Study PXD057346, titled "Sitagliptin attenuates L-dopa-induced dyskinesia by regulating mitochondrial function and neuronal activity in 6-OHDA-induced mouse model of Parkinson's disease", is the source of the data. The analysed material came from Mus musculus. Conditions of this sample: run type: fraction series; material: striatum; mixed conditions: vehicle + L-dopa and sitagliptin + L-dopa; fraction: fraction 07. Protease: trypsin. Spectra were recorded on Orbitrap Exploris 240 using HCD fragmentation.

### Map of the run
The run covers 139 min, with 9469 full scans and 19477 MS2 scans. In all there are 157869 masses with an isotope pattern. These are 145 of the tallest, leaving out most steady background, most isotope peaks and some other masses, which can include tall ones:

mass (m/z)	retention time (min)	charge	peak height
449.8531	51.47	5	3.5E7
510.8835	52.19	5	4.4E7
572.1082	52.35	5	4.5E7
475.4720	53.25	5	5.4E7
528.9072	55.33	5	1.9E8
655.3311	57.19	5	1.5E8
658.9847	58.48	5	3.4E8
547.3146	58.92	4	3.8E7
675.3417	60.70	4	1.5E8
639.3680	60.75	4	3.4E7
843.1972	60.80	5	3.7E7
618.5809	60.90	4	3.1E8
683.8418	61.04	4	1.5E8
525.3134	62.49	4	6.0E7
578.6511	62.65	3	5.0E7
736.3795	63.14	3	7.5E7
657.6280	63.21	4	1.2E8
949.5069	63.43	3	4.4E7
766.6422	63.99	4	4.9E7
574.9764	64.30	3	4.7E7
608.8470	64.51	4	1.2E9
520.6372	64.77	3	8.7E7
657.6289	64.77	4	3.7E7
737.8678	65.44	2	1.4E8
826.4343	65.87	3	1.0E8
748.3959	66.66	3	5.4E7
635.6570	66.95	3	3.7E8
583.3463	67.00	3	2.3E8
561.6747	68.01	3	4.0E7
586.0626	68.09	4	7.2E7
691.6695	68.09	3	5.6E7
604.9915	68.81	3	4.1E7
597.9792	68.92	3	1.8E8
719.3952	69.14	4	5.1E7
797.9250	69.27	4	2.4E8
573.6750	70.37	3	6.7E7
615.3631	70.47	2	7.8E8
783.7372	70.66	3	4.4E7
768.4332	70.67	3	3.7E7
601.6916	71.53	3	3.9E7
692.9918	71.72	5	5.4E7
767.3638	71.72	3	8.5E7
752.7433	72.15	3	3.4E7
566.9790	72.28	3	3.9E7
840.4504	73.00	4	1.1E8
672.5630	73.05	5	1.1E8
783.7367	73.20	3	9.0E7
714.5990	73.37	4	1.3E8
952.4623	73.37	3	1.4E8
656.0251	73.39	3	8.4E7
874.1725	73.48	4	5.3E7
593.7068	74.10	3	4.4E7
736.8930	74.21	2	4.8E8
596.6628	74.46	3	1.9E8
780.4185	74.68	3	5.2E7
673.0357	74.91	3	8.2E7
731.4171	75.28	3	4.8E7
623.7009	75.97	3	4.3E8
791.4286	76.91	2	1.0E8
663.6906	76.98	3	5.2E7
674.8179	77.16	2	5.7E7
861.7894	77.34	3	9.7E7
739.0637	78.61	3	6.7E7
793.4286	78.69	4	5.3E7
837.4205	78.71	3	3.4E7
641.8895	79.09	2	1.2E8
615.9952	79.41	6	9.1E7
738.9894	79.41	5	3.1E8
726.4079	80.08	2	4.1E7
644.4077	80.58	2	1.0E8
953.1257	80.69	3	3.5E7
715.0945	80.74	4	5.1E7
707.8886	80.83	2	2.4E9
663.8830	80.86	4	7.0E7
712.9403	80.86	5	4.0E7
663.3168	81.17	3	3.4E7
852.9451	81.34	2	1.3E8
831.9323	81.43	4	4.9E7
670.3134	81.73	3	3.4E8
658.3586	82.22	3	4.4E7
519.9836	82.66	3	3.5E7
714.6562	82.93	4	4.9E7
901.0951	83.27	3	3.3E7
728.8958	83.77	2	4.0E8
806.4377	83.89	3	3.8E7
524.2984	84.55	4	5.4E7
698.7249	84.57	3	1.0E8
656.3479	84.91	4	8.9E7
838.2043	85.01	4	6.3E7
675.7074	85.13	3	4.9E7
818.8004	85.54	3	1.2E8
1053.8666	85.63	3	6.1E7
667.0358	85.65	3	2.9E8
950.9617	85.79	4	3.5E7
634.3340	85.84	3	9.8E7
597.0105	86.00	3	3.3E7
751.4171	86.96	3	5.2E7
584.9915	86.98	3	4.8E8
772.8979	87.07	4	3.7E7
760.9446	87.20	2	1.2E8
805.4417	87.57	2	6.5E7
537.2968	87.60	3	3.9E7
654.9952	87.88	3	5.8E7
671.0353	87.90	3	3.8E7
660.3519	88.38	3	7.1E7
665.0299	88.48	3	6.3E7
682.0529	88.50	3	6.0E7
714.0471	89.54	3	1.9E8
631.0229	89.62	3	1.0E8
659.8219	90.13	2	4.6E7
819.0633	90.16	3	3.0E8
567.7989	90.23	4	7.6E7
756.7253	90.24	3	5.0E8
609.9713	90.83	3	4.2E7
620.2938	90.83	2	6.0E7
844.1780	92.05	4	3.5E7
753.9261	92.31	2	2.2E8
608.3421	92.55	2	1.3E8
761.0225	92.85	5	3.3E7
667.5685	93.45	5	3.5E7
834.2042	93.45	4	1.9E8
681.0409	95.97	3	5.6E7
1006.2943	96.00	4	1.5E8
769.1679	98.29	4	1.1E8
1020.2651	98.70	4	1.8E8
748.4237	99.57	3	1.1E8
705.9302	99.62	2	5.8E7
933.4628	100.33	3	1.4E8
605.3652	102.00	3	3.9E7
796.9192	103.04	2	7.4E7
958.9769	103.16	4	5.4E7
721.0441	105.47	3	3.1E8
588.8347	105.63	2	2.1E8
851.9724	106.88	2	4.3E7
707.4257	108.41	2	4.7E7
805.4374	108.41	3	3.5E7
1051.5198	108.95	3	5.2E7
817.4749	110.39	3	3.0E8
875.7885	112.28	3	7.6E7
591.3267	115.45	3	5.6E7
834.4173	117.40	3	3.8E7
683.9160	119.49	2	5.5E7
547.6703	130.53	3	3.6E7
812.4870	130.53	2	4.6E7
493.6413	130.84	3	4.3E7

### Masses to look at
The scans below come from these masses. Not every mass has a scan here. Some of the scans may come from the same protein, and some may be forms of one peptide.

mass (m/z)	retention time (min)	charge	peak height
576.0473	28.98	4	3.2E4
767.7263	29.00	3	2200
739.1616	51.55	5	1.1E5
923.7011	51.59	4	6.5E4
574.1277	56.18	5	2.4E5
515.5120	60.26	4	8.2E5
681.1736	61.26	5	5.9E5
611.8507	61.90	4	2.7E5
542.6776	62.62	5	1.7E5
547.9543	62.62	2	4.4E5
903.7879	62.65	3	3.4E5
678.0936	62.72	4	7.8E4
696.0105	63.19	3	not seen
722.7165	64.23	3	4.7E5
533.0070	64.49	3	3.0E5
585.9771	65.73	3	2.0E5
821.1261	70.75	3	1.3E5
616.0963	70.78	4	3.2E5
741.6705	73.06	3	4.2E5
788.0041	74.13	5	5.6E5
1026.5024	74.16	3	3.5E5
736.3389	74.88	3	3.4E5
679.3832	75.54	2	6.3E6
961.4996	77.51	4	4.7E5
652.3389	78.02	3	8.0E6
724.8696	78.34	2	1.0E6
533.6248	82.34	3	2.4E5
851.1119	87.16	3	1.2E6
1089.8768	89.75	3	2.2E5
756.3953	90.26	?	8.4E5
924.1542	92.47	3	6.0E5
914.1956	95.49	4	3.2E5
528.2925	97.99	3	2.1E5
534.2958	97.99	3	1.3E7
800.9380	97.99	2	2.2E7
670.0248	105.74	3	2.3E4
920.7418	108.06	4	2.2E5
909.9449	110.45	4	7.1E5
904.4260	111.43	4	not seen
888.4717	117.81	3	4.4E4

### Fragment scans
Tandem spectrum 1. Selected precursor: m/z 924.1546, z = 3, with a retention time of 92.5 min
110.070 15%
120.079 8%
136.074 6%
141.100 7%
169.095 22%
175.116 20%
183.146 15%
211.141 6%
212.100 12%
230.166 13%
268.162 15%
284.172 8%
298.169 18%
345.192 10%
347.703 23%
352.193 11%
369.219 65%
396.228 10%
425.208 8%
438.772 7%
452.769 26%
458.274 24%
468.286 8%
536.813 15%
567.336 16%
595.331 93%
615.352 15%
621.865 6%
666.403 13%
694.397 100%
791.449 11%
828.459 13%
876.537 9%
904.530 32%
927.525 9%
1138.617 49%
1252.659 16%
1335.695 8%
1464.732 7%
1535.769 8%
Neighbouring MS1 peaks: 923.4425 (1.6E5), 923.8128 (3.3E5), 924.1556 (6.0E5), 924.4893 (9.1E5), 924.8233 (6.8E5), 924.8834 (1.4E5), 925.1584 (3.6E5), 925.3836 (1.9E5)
Peptide call: [TMT6plex]-DLHVPIPAVAEM[Oxidation]NPNVNVFVPPR
Match confidence: 0.99
Protein: Immunoglobulin heavy constant mu (Ighm, P01872)
Annotated peaks:
y_1	175.116
y_3	369.219
y_4	468.286
y_5	615.352
y_7	828.459
y_8	927.525
y_10	1138.617
y_11	1252.659
b_1	345.192
b_2	458.274
b_3	595.331
b_3^2	298.169
b_4	694.397
b_4^2	347.703
b_5	791.449
b_5^2	396.228
b_6	904.530
b_6^2	452.769
b_8^2	536.813
b_10^2	621.865
y_3-NH3	352.193
y_12-CH4SO	1335.695
y_13-CH4SO	1464.732
y_14-CH4SO	1535.769
a_3	567.336
a_4	666.403
a_6	876.537
internal-PA-CO	141.100
internal-PA	169.095
internal-PI-CO	183.146
internal-PI	211.141
internal-NP	212.100
internal-PAV	268.162
internal-NPNV	425.208
imm(H)	110.070
imm(F)	120.079
intact tag	230.166

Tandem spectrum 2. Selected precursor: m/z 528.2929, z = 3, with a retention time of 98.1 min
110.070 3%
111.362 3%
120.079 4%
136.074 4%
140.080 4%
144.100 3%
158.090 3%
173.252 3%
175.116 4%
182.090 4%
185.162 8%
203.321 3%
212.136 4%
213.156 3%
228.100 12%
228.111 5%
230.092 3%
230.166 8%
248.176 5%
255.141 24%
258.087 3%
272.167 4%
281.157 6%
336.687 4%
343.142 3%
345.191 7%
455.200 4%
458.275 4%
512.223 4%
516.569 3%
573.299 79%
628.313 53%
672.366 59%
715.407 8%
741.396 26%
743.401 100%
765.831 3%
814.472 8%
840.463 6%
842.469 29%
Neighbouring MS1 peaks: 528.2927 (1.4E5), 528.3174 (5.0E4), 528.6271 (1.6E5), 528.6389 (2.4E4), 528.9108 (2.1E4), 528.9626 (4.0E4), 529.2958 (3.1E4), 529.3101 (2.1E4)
Peptide call: [TMT6plex]-DLDVAVLVGS[Dehydrated]MPR
Match confidence: 0.90
Protein: Malate dehydrogenase, cytoplasmic (Mdh1, P14152)
Annotated peaks:
y_1	175.116
y_2	272.167
y_6	628.313
y_7	741.396
y_8	840.463
b_1	345.191
b_2	458.275
b_3	573.299
b_4	672.366
b_5	743.401
b_6	842.469
y_1-NH3	158.090
y_2-NH3	255.141
y_4-NH3	455.200
y_4-NH3^2	228.100
y_5-NH3	512.223
a_5	715.407
a_6	814.472
internal-VL-CO	185.162
internal-VL	213.156
internal-GS[Dehydrated]M	258.087
intact tag	230.166

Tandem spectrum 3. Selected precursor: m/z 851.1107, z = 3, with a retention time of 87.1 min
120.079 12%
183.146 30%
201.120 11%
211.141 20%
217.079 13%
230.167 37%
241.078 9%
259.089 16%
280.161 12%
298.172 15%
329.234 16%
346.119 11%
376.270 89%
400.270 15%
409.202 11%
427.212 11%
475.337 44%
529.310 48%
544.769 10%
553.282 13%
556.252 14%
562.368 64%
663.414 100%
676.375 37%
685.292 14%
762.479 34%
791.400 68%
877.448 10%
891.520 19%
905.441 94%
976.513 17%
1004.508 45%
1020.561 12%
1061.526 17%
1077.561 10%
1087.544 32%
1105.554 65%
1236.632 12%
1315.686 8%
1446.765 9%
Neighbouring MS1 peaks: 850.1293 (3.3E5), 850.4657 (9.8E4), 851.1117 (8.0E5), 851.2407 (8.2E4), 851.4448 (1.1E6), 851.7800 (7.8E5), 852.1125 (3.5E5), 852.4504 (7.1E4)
Peptide call: [TMT6plex]-VAEFN[Deamidated]NVTPLSEEEVTSVK[TMT6plex]
Match confidence: 0.98
Protein: Microtubule-associated protein 4 (Map4, P27546)
Annotated peaks:
y_1	376.270
y_2	475.337
y_3	562.368
y_4	663.414
y_5	762.479
y_6	891.520
y_7	1020.561
y_9	1236.632
y_11	1446.765
b_1	329.234
b_2	400.270
b_3	529.310
b_4	676.375
b_5	791.400
b_6	905.441
b_7	1004.508
b_8	1105.554
b_10	1315.686
b_8-H2O	1087.544
a_6	877.448
a_7	976.513
a_8	1077.561
internal-PL-CO	183.146
internal-VT	201.120
internal-PL	211.141
internal-SE	217.079
internal-EE-H2O	241.078
internal-EE	259.089
internal-VTP-H2O	280.161
internal-VTP	298.172
internal-SEE	346.119
internal-PLSE	427.212
internal-PLSEE	556.252
internal-PLSEEE	685.292
imm(F)	120.079
intact tag	230.167

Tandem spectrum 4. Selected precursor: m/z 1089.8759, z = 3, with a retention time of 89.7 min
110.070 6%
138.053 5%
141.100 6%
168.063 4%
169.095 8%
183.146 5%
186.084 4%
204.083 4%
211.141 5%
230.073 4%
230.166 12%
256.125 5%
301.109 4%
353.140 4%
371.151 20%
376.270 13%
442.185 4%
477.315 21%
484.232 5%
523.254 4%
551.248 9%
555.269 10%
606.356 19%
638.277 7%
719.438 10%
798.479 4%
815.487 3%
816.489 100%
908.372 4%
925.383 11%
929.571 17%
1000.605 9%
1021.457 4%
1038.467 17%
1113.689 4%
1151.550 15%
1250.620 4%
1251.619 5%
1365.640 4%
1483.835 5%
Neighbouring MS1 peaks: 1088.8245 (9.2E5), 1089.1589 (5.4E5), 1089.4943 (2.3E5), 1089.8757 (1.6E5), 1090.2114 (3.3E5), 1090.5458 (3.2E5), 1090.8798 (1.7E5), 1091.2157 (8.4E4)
Peptide call: NADLHSGTELIVDNSM[Oxidation]APASDLALPLETK[TMT6plex]
Match confidence: 0.99
Protein: Microtubule-associated protein 4 (Map4, P27546)
Annotated peaks:
y_1	376.270
y_2	477.315
y_3	606.356
y_4	719.438
y_5	816.489
y_6	929.571
y_7	1000.605
y_8	1113.689
y_12	1483.835
b_2	186.084
b_3	301.109
b_5	551.248
b_6	638.277
b_9	925.383
b_10	1038.467
b_11	1151.550
b_12	1250.620
b_13	1365.640
y_5-H2O	798.479
a_5	523.254
internal-AP-CO	141.100
internal-AP	169.095
internal-LP-CO	183.146
internal-LP	211.141
internal-DN	230.073
internal-PAS	256.125
internal-PASD	371.151
internal-PASDL	484.232
internal-PASDLA	555.269
imm(H)	110.070
intact tag	230.166
b_12 M+1	1251.619

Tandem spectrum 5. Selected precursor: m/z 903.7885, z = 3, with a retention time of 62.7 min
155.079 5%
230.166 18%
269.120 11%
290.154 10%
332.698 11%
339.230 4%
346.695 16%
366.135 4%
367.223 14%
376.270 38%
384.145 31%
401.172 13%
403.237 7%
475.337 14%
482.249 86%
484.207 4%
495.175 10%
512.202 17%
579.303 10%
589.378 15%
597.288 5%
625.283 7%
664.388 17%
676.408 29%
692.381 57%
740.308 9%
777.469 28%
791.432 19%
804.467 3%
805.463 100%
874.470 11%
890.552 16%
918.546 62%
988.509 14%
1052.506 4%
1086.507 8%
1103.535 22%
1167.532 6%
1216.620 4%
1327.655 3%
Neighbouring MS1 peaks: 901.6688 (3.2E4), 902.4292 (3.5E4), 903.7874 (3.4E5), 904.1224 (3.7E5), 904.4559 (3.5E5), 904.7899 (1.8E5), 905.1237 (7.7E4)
Peptide call: [TMT6plex]-HDPLLIPGNDQIDNM[Oxidation]DSNVK[TMT6plex]
Match confidence: 0.99
Protein: Calcium-activated potassium channel subunit alpha-1 (Kcnma1, Q08460)
Annotated peaks:
y_1	376.270
y_2	475.337
y_3	589.378
y_4	676.408
y_5	791.432
y_7	1052.506
y_8	1167.532
b_1	367.223
b_2	482.249
b_3	579.303
b_3^2	290.154
b_4	692.381
b_4^2	346.695
b_5	805.463
b_5^2	403.237
b_6	918.546
y_6-CH4SO	874.470
y_7-CH4SO	988.509
y_8-CH4SO	1103.535
y_9-CH4SO	1216.620
a_1	339.230
a_4	664.388
a_5	777.469
a_6	890.552
internal-PG	155.079
internal-PGN	269.120
internal-PGND	384.145
internal-PGNDQ	512.202
internal-PGNDQI	625.283
intact tag	230.166

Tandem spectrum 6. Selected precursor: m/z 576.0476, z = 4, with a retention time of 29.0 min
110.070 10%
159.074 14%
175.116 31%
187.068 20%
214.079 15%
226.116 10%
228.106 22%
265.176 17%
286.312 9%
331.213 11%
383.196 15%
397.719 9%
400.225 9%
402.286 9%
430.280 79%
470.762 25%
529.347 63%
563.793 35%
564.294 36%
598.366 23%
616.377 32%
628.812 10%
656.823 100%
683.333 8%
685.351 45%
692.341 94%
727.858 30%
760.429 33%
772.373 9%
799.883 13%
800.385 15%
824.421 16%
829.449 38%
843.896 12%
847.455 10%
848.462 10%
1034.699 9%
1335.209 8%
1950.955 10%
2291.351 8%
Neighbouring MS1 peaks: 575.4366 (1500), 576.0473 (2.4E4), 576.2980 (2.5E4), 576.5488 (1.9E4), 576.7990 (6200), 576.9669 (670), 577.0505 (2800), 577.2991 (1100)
Peptide call: [TMT6plex]-TVVSSGSAAGEGEVRPSTPQR
Match confidence: 0.99
Protein: XK-related protein 4 (Xkr4, Q5GH67)
Annotated peaks:
y_1	175.116
y_3	400.225
y_6	685.351
y_8^2	470.762
y_10^2	563.793
y_12^2	656.823
y_13^2	692.341
y_14^2	727.858
y_16^2	799.883
b_1	331.213
b_2	430.280
b_3	529.347
b_4	616.377
b_6	760.429
b_7	847.455
y_3-NH3	383.196
y_7-NH3	824.421
y_13-H2O^2	683.333
b_4-H2O	598.366
b_7-H2O	829.449
a_2	402.286
internal-SA	159.074
internal-GE	187.068
internal-PQ	226.116
y_10^2 M+1	564.294
y_16^2 M+1	800.385
b_7 M+1	848.462

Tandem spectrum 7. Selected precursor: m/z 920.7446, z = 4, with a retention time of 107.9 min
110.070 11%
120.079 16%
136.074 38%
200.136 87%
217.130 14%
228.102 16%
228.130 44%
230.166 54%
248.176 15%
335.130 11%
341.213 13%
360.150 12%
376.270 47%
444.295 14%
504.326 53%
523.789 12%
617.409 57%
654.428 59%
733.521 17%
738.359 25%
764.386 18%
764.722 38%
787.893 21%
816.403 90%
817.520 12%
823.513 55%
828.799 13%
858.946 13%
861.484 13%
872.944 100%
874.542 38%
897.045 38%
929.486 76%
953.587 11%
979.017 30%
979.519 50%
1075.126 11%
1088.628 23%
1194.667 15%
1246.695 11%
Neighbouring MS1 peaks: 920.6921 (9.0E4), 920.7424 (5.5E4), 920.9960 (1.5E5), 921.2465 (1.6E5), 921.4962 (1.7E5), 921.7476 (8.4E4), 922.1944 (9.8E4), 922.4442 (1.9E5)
Peptide call: [TMT6plex]-QESK[TMT6plex]DGEENVGLIVYNGAMVDVGSLLQK[TMT6plex]
Match confidence: 0.90
Protein: Cell division cycle and apoptosis regulator protein 1 (Ccar1, Q8CH18)
Annotated peaks:
y_1	376.270
y_2	504.326
y_3	617.409
y_5	817.520
y_6	874.542
y_8	1088.628
b_5^2	523.789
b_9^2	738.359
b_10^2	787.893
b_11^2	816.403
b_12^2	872.944
b_13^2	929.486
b_14^2	979.017
internal-YNG	335.130
imm(Y)	136.074
intact tag	230.166
b_14^2 M+1	979.519

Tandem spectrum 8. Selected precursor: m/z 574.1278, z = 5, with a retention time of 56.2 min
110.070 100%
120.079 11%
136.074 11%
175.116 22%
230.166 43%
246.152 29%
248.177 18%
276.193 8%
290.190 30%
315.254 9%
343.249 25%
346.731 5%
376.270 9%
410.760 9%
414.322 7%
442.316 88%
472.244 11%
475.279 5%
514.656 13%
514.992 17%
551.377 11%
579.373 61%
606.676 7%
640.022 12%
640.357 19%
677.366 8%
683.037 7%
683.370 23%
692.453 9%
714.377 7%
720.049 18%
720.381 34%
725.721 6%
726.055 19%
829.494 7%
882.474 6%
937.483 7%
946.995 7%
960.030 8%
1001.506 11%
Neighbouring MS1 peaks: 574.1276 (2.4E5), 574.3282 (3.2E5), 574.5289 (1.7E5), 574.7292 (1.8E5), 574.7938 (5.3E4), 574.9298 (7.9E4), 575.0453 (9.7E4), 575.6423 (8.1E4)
Peptide call: [TMT6plex]-IVHLQETC[Carbamidomethyl]DLEK[TMT6plex]IK[TMT6plex]PEAR
Match confidence: 0.99
Protein: Neurolysin, mitochondrial (Nln, Q91YP2)
Annotated peaks:
y_1	175.116
y_2	246.152
y_4	472.244
y_5	829.494
y_9^3	514.656
y_12^3	640.022
y_13^3	683.037
y_14^3	725.721
b_1	343.249
b_2	442.316
b_3	579.373
b_3^2	290.190
b_4	692.453
b_4^2	346.731
b_5^2	410.760
b_6^2	475.279
a_1	315.254
a_2	414.322
a_3	551.377
imm(H)	110.070
intact tag	230.166
y_9^3 M+1	514.992
y_12^3 M+1	640.357

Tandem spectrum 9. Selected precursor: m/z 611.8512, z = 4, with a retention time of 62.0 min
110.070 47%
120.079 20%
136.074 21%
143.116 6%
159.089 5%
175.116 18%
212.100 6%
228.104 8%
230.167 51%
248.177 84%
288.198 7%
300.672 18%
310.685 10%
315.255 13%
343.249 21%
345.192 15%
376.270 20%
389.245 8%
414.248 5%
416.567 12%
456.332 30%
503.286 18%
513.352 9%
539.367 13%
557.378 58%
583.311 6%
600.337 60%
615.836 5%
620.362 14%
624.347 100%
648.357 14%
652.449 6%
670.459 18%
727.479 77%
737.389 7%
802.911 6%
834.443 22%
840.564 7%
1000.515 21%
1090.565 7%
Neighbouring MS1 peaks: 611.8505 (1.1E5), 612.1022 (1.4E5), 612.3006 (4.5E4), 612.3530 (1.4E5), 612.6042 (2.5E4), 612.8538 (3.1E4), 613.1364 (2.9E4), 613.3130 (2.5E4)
Peptide call: unknown

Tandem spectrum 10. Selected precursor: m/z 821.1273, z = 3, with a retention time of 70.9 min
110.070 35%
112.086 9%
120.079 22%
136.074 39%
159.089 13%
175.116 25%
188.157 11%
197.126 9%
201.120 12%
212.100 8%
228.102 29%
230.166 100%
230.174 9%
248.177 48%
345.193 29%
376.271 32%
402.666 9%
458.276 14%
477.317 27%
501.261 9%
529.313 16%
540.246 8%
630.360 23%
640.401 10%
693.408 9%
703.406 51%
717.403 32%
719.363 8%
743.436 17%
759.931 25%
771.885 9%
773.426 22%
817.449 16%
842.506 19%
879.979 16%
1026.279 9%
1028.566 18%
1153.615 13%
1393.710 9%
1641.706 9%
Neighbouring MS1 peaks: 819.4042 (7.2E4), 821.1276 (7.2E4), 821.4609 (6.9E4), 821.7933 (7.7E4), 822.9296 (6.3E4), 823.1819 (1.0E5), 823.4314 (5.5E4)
Peptide call: [TMT6plex]-DIATIVADK[TMT6plex]C[Carbamidomethyl]VNPETK[TMT6plex]
Match confidence: 0.99
Protein: Ribosome maturation protein SBDS (Sbds, P70122)
Annotated peaks:
y_1	376.271
y_2	477.317
y_4	703.406
y_5	817.449
y_8^2	717.403
b_1	345.193
b_2	458.276
b_3	529.313
b_4	630.360
b_5	743.436
b_6	842.506
b_8	1028.566
b_9^2	693.408
b_10^2	773.426
b_12^2	879.979
internal-NP	212.100
intact tag	230.166

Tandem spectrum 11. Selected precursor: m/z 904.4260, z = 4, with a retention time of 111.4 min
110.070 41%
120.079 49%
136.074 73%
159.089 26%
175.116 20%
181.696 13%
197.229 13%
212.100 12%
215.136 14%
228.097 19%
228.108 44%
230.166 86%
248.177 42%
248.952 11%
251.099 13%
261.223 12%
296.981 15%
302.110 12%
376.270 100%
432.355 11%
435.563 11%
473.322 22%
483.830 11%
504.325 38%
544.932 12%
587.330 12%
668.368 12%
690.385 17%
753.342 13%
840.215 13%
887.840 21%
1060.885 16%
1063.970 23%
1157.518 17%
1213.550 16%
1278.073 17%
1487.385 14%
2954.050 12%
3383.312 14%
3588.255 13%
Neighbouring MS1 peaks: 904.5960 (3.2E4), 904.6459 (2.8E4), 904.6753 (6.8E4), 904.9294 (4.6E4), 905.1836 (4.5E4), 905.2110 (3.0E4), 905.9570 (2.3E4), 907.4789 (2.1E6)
Peptide call: none found

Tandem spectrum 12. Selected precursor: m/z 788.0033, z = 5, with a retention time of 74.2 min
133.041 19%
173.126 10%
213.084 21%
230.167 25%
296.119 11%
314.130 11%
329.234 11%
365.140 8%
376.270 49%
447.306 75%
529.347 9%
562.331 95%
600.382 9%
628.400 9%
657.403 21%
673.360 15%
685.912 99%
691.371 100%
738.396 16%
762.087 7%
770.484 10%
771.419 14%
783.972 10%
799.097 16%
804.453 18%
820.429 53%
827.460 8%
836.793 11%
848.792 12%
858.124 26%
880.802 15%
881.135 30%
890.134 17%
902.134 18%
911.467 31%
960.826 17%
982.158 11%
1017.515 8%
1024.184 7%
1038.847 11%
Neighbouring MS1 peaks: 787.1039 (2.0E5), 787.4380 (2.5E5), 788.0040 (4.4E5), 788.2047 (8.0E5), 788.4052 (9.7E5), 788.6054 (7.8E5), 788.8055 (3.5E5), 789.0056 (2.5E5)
Peptide call: [TMT6plex]-VTVAGLAGK[TMT6plex]DPVQC[Carbamidomethyl]SRDVM[Oxidation]IC[Carbamidomethyl]PDTSLEDAK[TMT6plex]
Match confidence: 0.99
Protein: Parkinson disease protein 7 homolog (Park7, Q99LX0)
Annotated peaks:
y_1	376.270
y_2	447.306
y_3	562.331
y_4	691.371
y_5	804.453
b_1	329.234
b_3	529.347
b_4	600.382
b_5	657.403
b_6	770.484
b_9^2	628.400
b_10^2	685.912
b_12^2	783.972
b_17^3	738.396
b_18^3	771.419
b_19^3	820.429
b_20^3	858.124
b_21^3	911.467
b_23^3	982.158
y_4-H2O	673.360
internal-DP	213.084
internal-PDT-H2O	296.119
internal-PDT	314.130
imm(C(cam))	133.041
intact tag	230.167

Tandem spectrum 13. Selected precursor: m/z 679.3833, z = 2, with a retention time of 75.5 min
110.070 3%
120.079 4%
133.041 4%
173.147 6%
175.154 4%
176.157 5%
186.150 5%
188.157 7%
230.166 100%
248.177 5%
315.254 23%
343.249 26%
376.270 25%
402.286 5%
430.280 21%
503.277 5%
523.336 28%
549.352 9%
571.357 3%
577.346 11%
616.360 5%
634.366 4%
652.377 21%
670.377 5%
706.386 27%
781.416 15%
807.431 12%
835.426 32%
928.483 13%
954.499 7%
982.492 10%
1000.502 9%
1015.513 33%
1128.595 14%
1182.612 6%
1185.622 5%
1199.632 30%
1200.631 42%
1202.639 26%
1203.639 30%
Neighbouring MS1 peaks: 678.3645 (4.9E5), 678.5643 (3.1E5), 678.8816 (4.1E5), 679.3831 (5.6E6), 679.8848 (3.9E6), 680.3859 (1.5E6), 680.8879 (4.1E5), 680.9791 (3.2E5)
Peptide call: [TMT6plex]-LSFEEFK[TMT6plex]
Match confidence: 0.99
Protein: N-terminal EF-hand calcium-binding protein 1 (Necab1, Q8BG18)
Annotated peaks:
y_1	376.270
y_2	523.336
y_3	652.377
y_4	781.416
y_5	928.483
y_6	1015.513
b_1	343.249
b_2	430.280
b_3	577.346
b_4	706.386
b_5	835.426
b_6	982.492
y_3-H2O	634.366
a_1	315.254
a_2	402.286
a_3	549.352
a_5	807.431
a_6	954.499
prec-H2O^2	670.377
imm(F)	120.079
intact tag	230.166

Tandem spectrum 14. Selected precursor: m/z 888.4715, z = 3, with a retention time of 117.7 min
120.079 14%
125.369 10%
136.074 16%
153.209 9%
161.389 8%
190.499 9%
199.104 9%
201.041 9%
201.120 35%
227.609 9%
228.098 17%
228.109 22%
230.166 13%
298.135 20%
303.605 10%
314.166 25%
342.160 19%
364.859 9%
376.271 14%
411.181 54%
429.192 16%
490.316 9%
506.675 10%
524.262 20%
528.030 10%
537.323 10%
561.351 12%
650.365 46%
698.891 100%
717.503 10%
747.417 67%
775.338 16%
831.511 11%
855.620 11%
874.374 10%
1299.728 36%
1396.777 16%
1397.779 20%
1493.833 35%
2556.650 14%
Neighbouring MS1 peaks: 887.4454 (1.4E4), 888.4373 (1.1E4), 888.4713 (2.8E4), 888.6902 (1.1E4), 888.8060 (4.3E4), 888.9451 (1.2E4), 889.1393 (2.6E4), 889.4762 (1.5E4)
Peptide call: [Acetyl]-ADLSLVDALTEPPPEIEGEIK[TMT6plex]R
Match confidence: 0.90
Protein: Microtubule-associated protein 4 (Map4, P27546)
Annotated peaks:
y_5	831.511
y_7^2	537.323
y_9	1299.728
y_9^2	650.365
y_10	1396.777
y_10^2	698.891
y_11	1493.833
y_11^2	747.417
b_3	342.160
b_4	429.192
b_4-H2O	411.181
b_5-H2O	524.262
a_3	314.166
internal-LS	201.120
intact tag	230.166
y_10 M+1	1397.779

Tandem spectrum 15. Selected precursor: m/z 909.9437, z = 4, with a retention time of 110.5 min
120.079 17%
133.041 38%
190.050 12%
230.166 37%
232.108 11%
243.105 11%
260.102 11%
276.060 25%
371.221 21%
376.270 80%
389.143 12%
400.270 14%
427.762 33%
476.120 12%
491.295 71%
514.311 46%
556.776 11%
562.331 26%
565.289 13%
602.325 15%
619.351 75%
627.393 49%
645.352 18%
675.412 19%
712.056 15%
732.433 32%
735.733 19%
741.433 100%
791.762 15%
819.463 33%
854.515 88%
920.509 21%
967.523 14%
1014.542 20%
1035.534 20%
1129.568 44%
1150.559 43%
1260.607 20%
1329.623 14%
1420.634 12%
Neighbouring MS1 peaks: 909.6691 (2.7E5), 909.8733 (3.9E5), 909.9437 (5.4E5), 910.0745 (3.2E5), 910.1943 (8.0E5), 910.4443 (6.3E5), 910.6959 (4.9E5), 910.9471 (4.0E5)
Peptide call: [TMT6plex]-AVNINLC[Carbamidomethyl]DMC[Carbamidomethyl]VILSANQNNIDDTSLQDK[TMT6plex]
Match confidence: 0.99
Protein: Calcium-activated potassium channel subunit alpha-1 (Kcnma1, Q08460)
Annotated peaks:
y_1	376.270
y_2	491.295
y_3	619.351
y_4	732.433
y_5	819.463
y_6	920.509
y_7	1035.534
y_8	1150.559
b_2	400.270
b_3	514.311
b_4	627.393
b_5	741.433
b_6	854.515
b_7	1014.542
b_8	1129.568
b_9	1260.607
b_10	1420.634
y_3-NH3	602.325
internal-C[Carbamidomethyl]V-CO	232.108
internal-NQ	243.105
internal-C[Carbamidomethyl]V	260.102
internal-C[Carbamidomethyl]D	276.060
internal-LC[Carbamidomethyl]D	389.143
imm(C(cam))	133.041
intact tag	230.166

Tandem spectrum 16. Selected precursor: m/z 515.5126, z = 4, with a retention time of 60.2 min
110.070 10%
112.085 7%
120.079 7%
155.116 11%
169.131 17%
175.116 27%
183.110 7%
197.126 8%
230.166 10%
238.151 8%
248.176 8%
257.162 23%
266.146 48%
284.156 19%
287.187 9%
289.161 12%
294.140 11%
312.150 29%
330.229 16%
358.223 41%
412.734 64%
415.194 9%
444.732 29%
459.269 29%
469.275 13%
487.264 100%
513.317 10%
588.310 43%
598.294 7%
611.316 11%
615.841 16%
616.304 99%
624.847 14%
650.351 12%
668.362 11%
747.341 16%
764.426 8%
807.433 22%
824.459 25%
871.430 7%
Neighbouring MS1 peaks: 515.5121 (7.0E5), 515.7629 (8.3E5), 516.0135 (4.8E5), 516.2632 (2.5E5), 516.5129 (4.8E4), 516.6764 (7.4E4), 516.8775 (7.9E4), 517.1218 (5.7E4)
Peptide call: [TMT6plex]-GAEEMET[Dehydrated]VIPVDVM[Oxidation]RR
Match confidence: 0.65
Other candidates: [TMT6plex]-GAEEME[Dehydrated]TVIPVDVM[Oxidation]RR (prob. 0.20)
Too few site-determining ions to place the modification firmly.
Protein: Parkinson disease protein 7 homolog (Park7, Q99LX0)
Annotated peaks (first sequence):
y_1	175.116
y_4^2	289.161
y_7^2	444.732
b_1	287.187
b_2	358.223
b_3	487.264
b_4	616.304
b_5	747.341
y_4-CH4SO	513.317
y_4-CH4SO^2	257.162
y_7-CH4SO	824.459
y_7-NH3	871.430
y_7-CH4SO^2	412.734
b_4-H2O	598.294
a_2	330.229
a_3	459.269
a_4	588.310
internal-T[Dehydrated]V-CO	155.116
internal-PV-CO	169.131
internal-T[Dehydrated]V	183.110
internal-PV	197.126
internal-ET[Dehydrated]V-H2O	294.140
internal-ET[Dehydrated]V	312.150
imm(R-NH3)	112.085
intact tag	230.166

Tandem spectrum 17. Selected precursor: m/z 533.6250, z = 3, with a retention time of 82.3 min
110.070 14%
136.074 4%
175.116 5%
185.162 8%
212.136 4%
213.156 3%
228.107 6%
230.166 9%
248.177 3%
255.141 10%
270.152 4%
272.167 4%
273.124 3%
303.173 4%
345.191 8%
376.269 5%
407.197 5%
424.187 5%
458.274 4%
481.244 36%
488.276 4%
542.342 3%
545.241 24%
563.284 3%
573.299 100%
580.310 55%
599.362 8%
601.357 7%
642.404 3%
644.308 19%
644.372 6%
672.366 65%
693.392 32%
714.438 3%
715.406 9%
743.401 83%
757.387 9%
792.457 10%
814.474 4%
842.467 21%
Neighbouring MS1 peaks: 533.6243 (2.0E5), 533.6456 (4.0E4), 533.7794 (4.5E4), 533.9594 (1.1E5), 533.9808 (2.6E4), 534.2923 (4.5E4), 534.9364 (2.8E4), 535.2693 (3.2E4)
Compared with scan 2, this peptide measures about 16.00 Da heavier. The peaks in common include that scan's b_1, b_2, b_3, b_4, b_5, b_6, y_1 and y_2. Moved by the same mass: that scan's y_6 to 644.308, y_7 to 757.387.
Peptide call: [TMT6plex]-DLDVAVLVGS[Dehydrated]M[Oxidation]PR
Match confidence: 0.90
Protein: Malate dehydrogenase, cytoplasmic (Mdh1, P14152)
Annotated peaks:
y_1	175.116
y_2	272.167
y_5	545.241
y_5^2	273.124
y_6	644.308
y_7	757.387
b_1	345.191
b_2	458.274
b_3	573.299
b_4	672.366
b_5	743.401
b_6	842.467
y_2-NH3	255.141
y_5-CH4SO	481.244
y_6-CH4SO	580.310
y_7-CH4SO	693.392
y_8-CH4SO	792.457
a_4	644.372
a_5	715.406
a_6	814.474
internal-VL-CO	185.162
internal-VL	213.156
intact tag	230.166

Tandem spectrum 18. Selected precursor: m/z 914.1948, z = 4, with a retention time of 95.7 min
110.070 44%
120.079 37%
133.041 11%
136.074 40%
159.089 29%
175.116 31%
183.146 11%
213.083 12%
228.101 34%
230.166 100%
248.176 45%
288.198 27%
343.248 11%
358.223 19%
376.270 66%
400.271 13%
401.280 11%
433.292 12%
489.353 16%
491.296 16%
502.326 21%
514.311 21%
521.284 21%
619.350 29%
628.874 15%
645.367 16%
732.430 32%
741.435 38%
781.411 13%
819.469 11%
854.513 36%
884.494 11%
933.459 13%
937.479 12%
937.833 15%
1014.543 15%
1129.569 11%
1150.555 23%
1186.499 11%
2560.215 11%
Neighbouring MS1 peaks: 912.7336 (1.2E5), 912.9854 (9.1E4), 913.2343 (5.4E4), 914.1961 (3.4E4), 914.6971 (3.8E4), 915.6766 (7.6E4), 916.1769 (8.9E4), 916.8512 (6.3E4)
Peptide call: [TMT6plex]-AVNINLC[Carbamidomethyl]DM[Oxidation]C[Carbamidomethyl]VILSADQNNIDDTSLQDK[TMT6plex]
Match confidence: 0.50
Other candidates: [TMT6plex]-AVNINLC[Carbamidomethyl]DM[Oxidation]C[Carbamidomethyl]VILSANQNNIDDTSLQDK[TMT6plex] via the M+1 peak (prob. 0.40)
The fragments do not clearly separate these candidates.
Protein: Calcium-activated potassium channel subunit alpha-1 (Kcnma1, Q08460) (or a close relative), if the peptide is right
Annotated peaks (first sequence):
y_1	376.270
y_2	491.296
y_3	619.350
y_4	732.430
y_5	819.469
y_8	1150.555
b_2	400.271
b_3	514.311
b_5	741.435
b_6	854.513
b_7	1014.543
b_8	1129.569
imm(C(cam))	133.041
intact tag	230.166

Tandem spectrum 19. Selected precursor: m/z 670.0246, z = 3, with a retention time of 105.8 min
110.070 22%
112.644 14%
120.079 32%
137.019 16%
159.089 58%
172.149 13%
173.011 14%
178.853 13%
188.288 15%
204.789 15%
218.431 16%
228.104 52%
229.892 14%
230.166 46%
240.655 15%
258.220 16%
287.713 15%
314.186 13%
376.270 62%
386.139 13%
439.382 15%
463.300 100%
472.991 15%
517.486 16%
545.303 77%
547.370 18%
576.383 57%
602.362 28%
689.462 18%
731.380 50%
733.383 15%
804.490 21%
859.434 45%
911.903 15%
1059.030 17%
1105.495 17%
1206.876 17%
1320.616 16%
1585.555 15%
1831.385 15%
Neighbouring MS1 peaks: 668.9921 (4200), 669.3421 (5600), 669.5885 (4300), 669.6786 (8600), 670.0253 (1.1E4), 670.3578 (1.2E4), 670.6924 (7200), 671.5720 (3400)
Peptide call: [TMT6plex]-SLDWQMDVDLLSK[TMT6plex]
Match confidence: 0.99
Protein: 26S proteasome non-ATPase regulatory subunit 6 (Psmd6, Q99JI4)
Annotated peaks:
y_1	376.270
y_2	463.300
y_3	576.383
y_4	689.462
y_5	804.490
b_3	545.303
b_4	731.380
b_5	859.434
b_7	1105.495
imm(W)	159.089
intact tag	230.166

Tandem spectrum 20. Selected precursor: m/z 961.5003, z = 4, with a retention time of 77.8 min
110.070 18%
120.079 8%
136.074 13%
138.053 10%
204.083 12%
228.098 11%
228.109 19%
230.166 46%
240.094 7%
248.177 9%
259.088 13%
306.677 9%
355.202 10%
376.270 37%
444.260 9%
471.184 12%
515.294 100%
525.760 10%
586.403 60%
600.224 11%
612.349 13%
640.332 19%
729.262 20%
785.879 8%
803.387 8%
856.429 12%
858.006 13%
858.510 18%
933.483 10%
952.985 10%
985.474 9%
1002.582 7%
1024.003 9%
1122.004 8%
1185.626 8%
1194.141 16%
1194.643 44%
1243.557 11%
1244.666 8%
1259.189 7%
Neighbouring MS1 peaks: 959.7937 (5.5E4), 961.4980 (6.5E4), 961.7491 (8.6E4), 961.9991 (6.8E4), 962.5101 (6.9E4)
Peptide call: [TMT6plex]-DVAPPM[Oxidation]EEEIVPGNDTTSPK[TMT6plex]ETETTLPIK[TMT6plex] via the M+1 peak
Match confidence: 0.85
Protein: Microtubule-associated protein 4 (Map4, P27546)
Annotated peaks:
y_1	376.270
y_3	586.403
y_11^2	858.006
y_14^2	1002.582
y_18^2	1194.141
b_2	444.260
b_3	515.294
b_4	612.349
b_6	856.429
b_7	985.474
b_9	1243.557
y_18-NH3^2	1185.626
internal-EE	259.088
internal-PPM[Oxidation]E	471.184
internal-PPM[Oxidation]EE	600.224
internal-PPM[Oxidation]EEE	729.262
intact tag	230.166
y_11^2 M+1	858.510
y_18^2 M+1	1194.643

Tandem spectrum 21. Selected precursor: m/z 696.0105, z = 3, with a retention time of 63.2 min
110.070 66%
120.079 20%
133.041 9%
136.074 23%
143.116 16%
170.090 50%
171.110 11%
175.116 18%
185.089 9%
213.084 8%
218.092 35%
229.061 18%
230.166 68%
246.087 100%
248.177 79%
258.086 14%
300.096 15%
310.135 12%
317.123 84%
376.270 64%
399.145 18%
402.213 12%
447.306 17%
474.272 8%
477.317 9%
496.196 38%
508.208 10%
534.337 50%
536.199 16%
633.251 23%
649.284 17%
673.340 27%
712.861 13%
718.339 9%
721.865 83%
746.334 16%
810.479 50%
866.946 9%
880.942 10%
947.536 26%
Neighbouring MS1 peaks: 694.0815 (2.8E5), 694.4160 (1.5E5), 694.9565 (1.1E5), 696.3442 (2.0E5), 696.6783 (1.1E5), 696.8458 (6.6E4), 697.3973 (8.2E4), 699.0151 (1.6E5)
Peptide call: NMAVLDPPDADHLYSAK[TMT6plex]
Match confidence: 0.99
Protein: Cell division cycle and apoptosis regulator protein 1 (Ccar1, Q8CH18)
Annotated peaks:
y_1	376.270
y_2	447.306
y_3	534.337
y_5	810.479
y_6	947.536
y_6^2	474.272
y_10^2	673.340
y_11^2	721.865
b_2	246.087
b_3	317.123
y_11-H2O^2	712.861
b_2-NH3	229.061
b_3-NH3	300.096
a_2	218.092
internal-AV-CO	143.116
internal-AV	171.110
internal-DP-CO	185.089
internal-DP	213.084
internal-DPP	310.135
internal-PDAD	399.145
internal-PPDAD	496.196
internal-PDADH	536.199
internal-PPDADH	633.251
internal-PDADHL	649.284
imm(H)	110.070
imm(Y)	136.074
intact tag	230.166

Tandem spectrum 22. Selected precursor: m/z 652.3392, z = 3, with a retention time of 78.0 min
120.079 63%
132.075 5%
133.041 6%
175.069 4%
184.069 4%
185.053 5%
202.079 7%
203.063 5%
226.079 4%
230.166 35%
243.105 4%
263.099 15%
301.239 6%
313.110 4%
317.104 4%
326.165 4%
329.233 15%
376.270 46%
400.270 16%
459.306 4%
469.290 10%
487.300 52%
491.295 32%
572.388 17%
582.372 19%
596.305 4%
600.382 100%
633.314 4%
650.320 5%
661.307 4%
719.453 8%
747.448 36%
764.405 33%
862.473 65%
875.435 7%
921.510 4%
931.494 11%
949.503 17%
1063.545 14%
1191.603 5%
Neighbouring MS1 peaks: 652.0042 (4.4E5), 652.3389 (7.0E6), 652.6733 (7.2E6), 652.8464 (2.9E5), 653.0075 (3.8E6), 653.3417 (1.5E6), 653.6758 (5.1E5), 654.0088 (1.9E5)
Peptide call: [TMT6plex]-VASLFDSNQIC[Carbamidomethyl]DK[TMT6plex]
Match confidence: 0.99
Protein: EPM2A-interacting protein 1 (Epm2aip1, Q8VEH5)
Annotated peaks:
y_1	376.270
y_2	491.295
y_3^2	326.165
y_4	764.405
b_1	329.233
b_2	400.270
b_3	487.300
b_4	600.382
b_5	747.448
b_6	862.473
b_7	949.503
b_8	1063.545
b_9	1191.603
y_3-H2O	633.314
y_5-NH3	875.435
b_3-H2O	469.290
b_4-H2O	582.372
b_7-H2O	931.494
a_1	301.239
a_3	459.306
a_4	572.388
a_5	719.453
a_7	921.510
internal-DS-CO	175.069
internal-SN-H2O	184.069
internal-DS-H2O	185.053
internal-SN	202.079
internal-DS	203.063
internal-NQ	243.105
internal-FD	263.099
internal-DSN	317.104
imm(F)	120.079
imm(C(cam))	133.041
intact tag	230.166

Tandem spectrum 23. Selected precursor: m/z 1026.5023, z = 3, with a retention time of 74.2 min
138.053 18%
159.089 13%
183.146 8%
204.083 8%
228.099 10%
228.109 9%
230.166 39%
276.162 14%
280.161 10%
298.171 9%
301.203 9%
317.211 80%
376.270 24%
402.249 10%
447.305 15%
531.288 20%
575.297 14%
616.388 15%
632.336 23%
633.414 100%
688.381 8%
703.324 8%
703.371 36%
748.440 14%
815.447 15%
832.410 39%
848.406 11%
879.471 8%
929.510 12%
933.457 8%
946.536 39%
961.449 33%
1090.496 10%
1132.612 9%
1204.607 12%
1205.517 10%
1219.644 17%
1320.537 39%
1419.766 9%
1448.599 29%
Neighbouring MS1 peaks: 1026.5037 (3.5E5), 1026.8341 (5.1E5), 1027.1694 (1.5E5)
Peptide call: [TMT6plex]-ATETAEEEDDQPLSLSWPTN[Deamidated]TRK[TMT6plex]
Match confidence: 0.99
Protein: Isoform 2 of Sodium/potassium/calcium exchanger 2 (Slc24a2, Q8BUN9-2) (or a close relative)
Annotated peaks:
y_1	376.270
y_3	633.414
y_3^2	317.211
y_4	748.440
y_6	946.536
y_7	1132.612
y_8	1219.644
y_10	1419.766
y_12^2	815.447
y_13^2	879.471
b_1	301.203
b_2	402.249
b_3	531.288
b_4	632.336
b_5	703.371
b_6	832.410
b_7	961.449
b_8	1090.496
b_9	1205.517
b_10	1320.537
b_11	1448.599
y_3-NH3	616.388
y_6-NH3	929.510
a_7	933.457
internal-PLS-H2O	280.161
internal-PLS	298.171
imm(W)	159.089
intact tag	230.166

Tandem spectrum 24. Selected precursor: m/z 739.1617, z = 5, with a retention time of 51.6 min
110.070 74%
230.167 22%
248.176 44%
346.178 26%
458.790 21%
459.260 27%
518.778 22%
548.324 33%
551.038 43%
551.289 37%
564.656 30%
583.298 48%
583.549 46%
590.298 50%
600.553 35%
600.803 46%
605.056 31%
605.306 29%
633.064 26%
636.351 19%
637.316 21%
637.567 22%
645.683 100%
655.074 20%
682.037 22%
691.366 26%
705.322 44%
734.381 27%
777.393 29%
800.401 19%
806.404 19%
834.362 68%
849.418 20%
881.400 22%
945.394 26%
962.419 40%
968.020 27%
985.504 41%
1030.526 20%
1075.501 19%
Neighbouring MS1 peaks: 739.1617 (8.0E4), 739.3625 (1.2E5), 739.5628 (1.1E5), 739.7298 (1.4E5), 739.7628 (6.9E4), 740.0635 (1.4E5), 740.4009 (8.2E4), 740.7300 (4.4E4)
Peptide call: [TMT6plex]-K[TMT6plex]LTDTSK[TMT6plex]DDENHEESEALQEDMLGNR
Match confidence: 0.99
Protein: Cell division cycle and apoptosis regulator protein 1 (Ccar1, Q8CH18)
Annotated peaks:
y_3	346.178
y_4	459.260
y_5	590.298
y_6	705.322
y_7	834.362
y_8	962.419
y_9	1075.501
b_4^2	458.790
b_9^3	564.656
b_11^2	968.020
b_11^3	645.683
b_12^3	691.366
b_13^3	734.381
b_14^3	777.393
b_15^3	806.404
b_16^3	849.418
y_8-NH3	945.394
imm(H)	110.070
intact tag	230.167

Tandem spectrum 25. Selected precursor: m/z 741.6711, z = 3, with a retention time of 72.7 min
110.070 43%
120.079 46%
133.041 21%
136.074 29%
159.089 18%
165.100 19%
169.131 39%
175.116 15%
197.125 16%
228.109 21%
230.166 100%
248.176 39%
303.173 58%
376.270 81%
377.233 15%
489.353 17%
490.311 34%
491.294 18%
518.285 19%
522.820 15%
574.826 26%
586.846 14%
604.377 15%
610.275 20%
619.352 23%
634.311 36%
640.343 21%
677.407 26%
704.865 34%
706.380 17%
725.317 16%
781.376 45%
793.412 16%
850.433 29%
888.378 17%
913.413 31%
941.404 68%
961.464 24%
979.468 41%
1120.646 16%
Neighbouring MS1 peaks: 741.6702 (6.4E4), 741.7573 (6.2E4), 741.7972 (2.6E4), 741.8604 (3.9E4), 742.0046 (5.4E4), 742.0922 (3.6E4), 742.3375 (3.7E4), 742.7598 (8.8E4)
Peptide call: [TMT6plex]-FC[Carbamidomethyl]GM[Oxidation]FC[Carbamidomethyl]PVEGSSENK[TMT6plex]
Match confidence: 0.99
Protein: Dihydropyrimidinase-related protein 2 (Dpysl2, A0AAQ4VMY7)
Annotated peaks:
y_1	376.270
y_2	490.311
y_3	619.352
y_4	706.380
y_5	793.412
y_6	850.433
y_7	979.468
b_1	377.233
b_5	888.378
y_7-H2O	961.464
imm(F)	120.079
imm(C(cam))	133.041
intact tag	230.166

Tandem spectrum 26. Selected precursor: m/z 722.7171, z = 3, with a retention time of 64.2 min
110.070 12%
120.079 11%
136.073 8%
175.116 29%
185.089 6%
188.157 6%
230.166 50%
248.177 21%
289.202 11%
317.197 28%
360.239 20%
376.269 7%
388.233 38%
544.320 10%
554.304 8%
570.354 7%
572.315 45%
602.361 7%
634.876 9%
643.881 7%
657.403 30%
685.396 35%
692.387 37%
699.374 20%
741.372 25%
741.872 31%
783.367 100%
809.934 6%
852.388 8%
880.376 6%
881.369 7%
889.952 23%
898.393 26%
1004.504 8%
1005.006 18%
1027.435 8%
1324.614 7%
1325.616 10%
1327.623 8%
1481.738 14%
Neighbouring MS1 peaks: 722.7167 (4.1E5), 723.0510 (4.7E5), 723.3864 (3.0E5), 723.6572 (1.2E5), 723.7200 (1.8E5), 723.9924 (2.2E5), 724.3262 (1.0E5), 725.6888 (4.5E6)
Peptide call: [TMT6plex]-SAPSIPK[TMT6plex]EN[Deamidated]FSC[Carbamidomethyl]LTR
Match confidence: 0.99
Protein: Malate dehydrogenase, cytoplasmic (Mdh1, P14152)
Annotated peaks:
y_1	175.116
y_6	783.367
y_7	898.393
y_8	1027.435
y_10	1481.738
y_10^2	741.372
y_13^2	889.952
b_1	317.197
b_2	388.233
b_4	572.315
b_5	685.396
b_7^2	570.354
b_8^2	634.876
b_9^2	692.387
y_7-H2O	880.376
y_7-NH3	881.369
b_4-H2O	554.304
a_1	289.202
a_2	360.239
a_4	544.320
a_5	657.403
internal-PS	185.089
internal-PK[TMT6plex]EN[Deamidated]	699.374
imm(F)	120.079
intact tag	230.166
y_10^2 M+1	741.872

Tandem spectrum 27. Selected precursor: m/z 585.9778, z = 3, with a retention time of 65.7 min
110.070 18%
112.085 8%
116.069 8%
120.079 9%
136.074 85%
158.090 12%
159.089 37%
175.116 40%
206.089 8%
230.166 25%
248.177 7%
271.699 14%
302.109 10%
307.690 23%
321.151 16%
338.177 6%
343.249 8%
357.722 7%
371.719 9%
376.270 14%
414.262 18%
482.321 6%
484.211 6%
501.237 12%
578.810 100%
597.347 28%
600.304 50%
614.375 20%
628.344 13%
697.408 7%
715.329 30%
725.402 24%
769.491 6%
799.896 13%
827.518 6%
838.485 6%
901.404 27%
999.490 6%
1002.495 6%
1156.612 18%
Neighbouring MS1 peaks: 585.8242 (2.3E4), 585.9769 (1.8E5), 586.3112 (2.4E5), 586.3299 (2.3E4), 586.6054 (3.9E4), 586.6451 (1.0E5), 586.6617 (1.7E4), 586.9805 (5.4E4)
Peptide call: [TMT6plex]-IRDQIWDVYYR
Match confidence: 0.99
Protein: Sodium/hydrogen exchanger 5 (Slc9a5, B2RXE2)
Annotated peaks:
y_1	175.116
y_2	338.177
y_3	501.237
y_4	600.304
y_5	715.329
y_6	901.404
b_1	343.249
b_3	614.375
b_3^2	307.690
b_4^2	371.719
b_7	1156.612
b_7^2	578.810
b_8^2	628.344
y_1-NH3	158.090
y_2-NH3	321.151
y_3-NH3	484.211
b_2-NH3	482.321
b_3-NH3	597.347
b_4-NH3	725.402
b_5-NH3	838.485
internal-WD	302.109
imm(R-NH3)	112.085
imm(Y)	136.074
imm(W)	159.089
intact tag	230.166

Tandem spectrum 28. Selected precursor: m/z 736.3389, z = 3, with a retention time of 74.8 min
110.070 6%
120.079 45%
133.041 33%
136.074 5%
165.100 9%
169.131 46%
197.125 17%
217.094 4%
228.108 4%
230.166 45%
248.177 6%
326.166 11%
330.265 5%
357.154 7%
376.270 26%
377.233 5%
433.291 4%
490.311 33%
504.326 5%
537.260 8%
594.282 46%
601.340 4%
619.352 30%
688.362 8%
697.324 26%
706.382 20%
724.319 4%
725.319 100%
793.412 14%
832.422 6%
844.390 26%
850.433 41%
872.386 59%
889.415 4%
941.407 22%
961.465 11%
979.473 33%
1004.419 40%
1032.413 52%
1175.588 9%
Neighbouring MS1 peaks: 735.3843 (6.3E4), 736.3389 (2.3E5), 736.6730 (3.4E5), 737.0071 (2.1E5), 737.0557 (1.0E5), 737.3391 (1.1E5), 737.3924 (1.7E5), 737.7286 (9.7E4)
Relative to scan 25, the neutral mass is about 16.00 Da lighter. Shared peaks include scan 25's b_1, y_1, y_2, y_3, y_4, y_5, y_6 and y_7. Moved by the same mass: that scan's b_5 to 872.386.
Peptide call: [TMT6plex]-FC[Carbamidomethyl]GMFC[Carbamidomethyl]PVEGSSENK[TMT6plex]
Match confidence: 0.99
Protein: Dihydropyrimidinase-related protein 2 (Dpysl2, A0AAQ4VMY7)
Annotated peaks:
y_1	376.270
y_2	490.311
y_3	619.352
y_4	706.382
y_5	793.412
y_6	850.433
y_7	979.473
y_9	1175.588
b_1	377.233
b_2	537.260
b_3	594.282
b_4	725.319
b_5	872.386
b_6	1032.413
y_3-H2O	601.340
y_6-H2O	832.422
y_7-H2O	961.465
a_4	697.324
a_5	844.390
a_6	1004.419
internal-PV-CO	169.131
internal-PV	197.125
internal-PVE	326.166
internal-C[Carbamidomethyl]PV	357.154
imm(F)	120.079
imm(C(cam))	133.041
intact tag	230.166

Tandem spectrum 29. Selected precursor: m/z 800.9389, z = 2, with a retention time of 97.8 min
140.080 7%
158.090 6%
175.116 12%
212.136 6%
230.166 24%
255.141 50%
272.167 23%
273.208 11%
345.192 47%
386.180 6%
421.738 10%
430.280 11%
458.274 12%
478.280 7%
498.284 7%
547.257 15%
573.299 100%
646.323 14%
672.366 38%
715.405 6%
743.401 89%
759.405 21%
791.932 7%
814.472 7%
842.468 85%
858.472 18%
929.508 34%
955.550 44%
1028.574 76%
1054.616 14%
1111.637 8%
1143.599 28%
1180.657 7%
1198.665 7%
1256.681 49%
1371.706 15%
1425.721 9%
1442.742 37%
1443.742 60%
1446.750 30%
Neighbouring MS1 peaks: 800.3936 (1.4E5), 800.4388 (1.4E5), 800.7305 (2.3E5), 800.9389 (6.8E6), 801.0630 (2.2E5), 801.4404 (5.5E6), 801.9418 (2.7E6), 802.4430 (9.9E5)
Compared with scan 2, the neutral mass is about 18.01 Da heavier. Recurring here: scan 2's b_1, b_2, b_3, b_4, b_5, b_6, y_1 and y_2. Moved by the same mass: that scan's y_6 to 646.323, y_7 to 759.405, y_8 to 858.472.
Peptide call: [TMT6plex]-DLDVAVLVGSMPR
Match confidence: 0.99
Protein: Malate dehydrogenase, cytoplasmic (Mdh1, P14152)
Annotated peaks:
y_1	175.116
y_2	272.167
y_5	547.257
y_6	646.323
y_7	759.405
y_8	858.472
y_9	929.508
y_10	1028.574
y_11	1143.599
y_12	1256.681
b_1	345.192
b_2	458.274
b_3	573.299
b_4	672.366
b_5	743.401
b_6	842.468
b_7	955.550
b_8	1054.616
b_9	1111.637
b_10	1198.665
y_1-NH3	158.090
y_2-NH3	255.141
y_3-NH3	386.180
b_10-H2O	1180.657
a_2	430.280
a_5	715.405
a_6	814.472
prec-H2O^2	791.932
intact tag	230.166

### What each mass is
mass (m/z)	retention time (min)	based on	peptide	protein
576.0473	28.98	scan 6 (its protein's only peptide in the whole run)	[TMT6plex]-TVVSSGSAAGEGEVRPSTPQR	Xkr4 (rests on one peptide)
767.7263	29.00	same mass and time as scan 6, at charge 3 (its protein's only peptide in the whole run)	[TMT6plex]-TVVSSGSAAGEGEVRPSTPQR	Xkr4 (rests on one peptide)
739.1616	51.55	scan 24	[TMT6plex]-K[TMT6plex]LTDTSK[TMT6plex]DDENHEESEALQEDMLGNR	Ccar1
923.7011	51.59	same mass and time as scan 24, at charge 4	[TMT6plex]-K[TMT6plex]LTDTSK[TMT6plex]DDENHEESEALQEDMLGNR	Ccar1
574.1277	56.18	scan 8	[TMT6plex]-IVHLQETC[Carbamidomethyl]DLEK[TMT6plex]IK[TMT6plex]PEAR	Nln
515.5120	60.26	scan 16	[TMT6plex]-GAEEMET[Dehydrated]VIPVDVM[Oxidation]RR (site uncertain)	Park7
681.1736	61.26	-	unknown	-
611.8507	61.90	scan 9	unknown	-
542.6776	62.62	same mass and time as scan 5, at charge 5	[TMT6plex]-HDPLLIPGNDQIDNM[Oxidation]DSNVK[TMT6plex]	Kcnma1
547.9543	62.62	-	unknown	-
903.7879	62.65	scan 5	[TMT6plex]-HDPLLIPGNDQIDNM[Oxidation]DSNVK[TMT6plex]	Kcnma1
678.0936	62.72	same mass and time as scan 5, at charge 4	[TMT6plex]-HDPLLIPGNDQIDNM[Oxidation]DSNVK[TMT6plex]	Kcnma1
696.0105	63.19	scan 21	NMAVLDPPDADHLYSAK[TMT6plex]	Ccar1
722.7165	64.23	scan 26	[TMT6plex]-SAPSIPK[TMT6plex]EN[Deamidated]FSC[Carbamidomethyl]LTR	Mdh1
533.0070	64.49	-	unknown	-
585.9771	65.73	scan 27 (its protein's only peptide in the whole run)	[TMT6plex]-IRDQIWDVYYR	Slc9a5 (rests on one peptide)
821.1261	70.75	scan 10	[TMT6plex]-DIATIVADK[TMT6plex]C[Carbamidomethyl]VNPETK[TMT6plex]	Sbds
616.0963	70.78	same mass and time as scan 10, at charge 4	[TMT6plex]-DIATIVADK[TMT6plex]C[Carbamidomethyl]VNPETK[TMT6plex]	Sbds
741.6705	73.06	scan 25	[TMT6plex]-FC[Carbamidomethyl]GM[Oxidation]FC[Carbamidomethyl]PVEGSSENK[TMT6plex]	Dpysl2
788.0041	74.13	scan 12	[TMT6plex]-VTVAGLAGK[TMT6plex]DPVQC[Carbamidomethyl]SRDVM[Oxidation]IC[Carbamidomethyl]PDTSLEDAK[TMT6plex]	Park7
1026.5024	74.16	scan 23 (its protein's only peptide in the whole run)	[TMT6plex]-ATETAEEEDDQPLSLSWPTN[Deamidated]TRK[TMT6plex]	Slc24a2 (or a close relative) (rests on one peptide)
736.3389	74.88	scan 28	[TMT6plex]-FC[Carbamidomethyl]GMFC[Carbamidomethyl]PVEGSSENK[TMT6plex]	Dpysl2
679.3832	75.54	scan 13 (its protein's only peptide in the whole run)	[TMT6plex]-LSFEEFK[TMT6plex]	Necab1 (rests on one peptide)
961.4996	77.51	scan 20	[TMT6plex]-DVAPPM[Oxidation]EEEIVPGNDTTSPK[TMT6plex]ETETTLPIK[TMT6plex] via the M+1 peak	Map4
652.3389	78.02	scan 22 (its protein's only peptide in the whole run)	[TMT6plex]-VASLFDSNQIC[Carbamidomethyl]DK[TMT6plex]	Epm2aip1 (rests on one peptide)
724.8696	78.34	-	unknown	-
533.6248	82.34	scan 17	[TMT6plex]-DLDVAVLVGS[Dehydrated]M[Oxidation]PR	Mdh1
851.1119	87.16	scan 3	[TMT6plex]-VAEFN[Deamidated]NVTPLSEEEVTSVK[TMT6plex]	Map4
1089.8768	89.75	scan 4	NADLHSGTELIVDNSM[Oxidation]APASDLALPLETK[TMT6plex]	Map4
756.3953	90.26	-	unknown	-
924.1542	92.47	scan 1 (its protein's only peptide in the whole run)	[TMT6plex]-DLHVPIPAVAEM[Oxidation]NPNVNVFVPPR	Ighm (rests on one peptide)
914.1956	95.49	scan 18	[TMT6plex]-AVNINLC[Carbamidomethyl]DM[Oxidation]C[Carbamidomethyl]VILSADQNNIDDTSLQDK[TMT6plex] (only a guess)	Kcnma1 (or a close relative), if the peptide is right
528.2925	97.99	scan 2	[TMT6plex]-DLDVAVLVGS[Dehydrated]MPR	Mdh1
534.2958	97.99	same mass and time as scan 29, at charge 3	[TMT6plex]-DLDVAVLVGSMPR	Mdh1
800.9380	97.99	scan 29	[TMT6plex]-DLDVAVLVGSMPR	Mdh1
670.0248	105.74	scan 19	[TMT6plex]-SLDWQMDVDLLSK[TMT6plex]	Psmd6
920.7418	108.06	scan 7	[TMT6plex]-QESK[TMT6plex]DGEENVGLIVYNGAMVDVGSLLQK[TMT6plex]	Ccar1
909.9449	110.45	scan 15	[TMT6plex]-AVNINLC[Carbamidomethyl]DMC[Carbamidomethyl]VILSANQNNIDDTSLQDK[TMT6plex]	Kcnma1
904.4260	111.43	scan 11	unknown	-
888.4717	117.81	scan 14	[Acetyl]-ADLSLVDALTEPPPEIEGEIK[TMT6plex]R	Map4

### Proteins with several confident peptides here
- Scans 2, 17, 26 and 29: 2 peptides of Malate dehydrogenase, cytoplasmic (Mdh1, P14152). These scans cover residues 80-92 and 143-157 of its 334 residues.
- Scans 3, 4, 14 and 20: 4 peptides of Microtubule-associated protein 4 (Map4, P27546). These scans cover residues 2-23, 328-356, 496-514 and 529-557 of its 1125 residues.
- Scans 5 and 15: 2 peptides of Calcium-activated potassium channel subunit alpha-1 (Kcnma1, Q08460). These scans cover residues 734-753 and 860-887 of its 1209 residues. Scan 18 may belong here too.
- Scans 7, 21 and 24: 3 peptides of Cell division cycle and apoptosis regulator protein 1 (Ccar1, Q8CH18). These scans cover residues 429-445, 974-999 and 1009-1036 of its 1146 residues.
- Scans 12 and 16: 2 peptides of Parkinson disease protein 7 homolog (Park7, Q99LX0). These scans cover residues 13-28 and 33-62 of its 189 residues.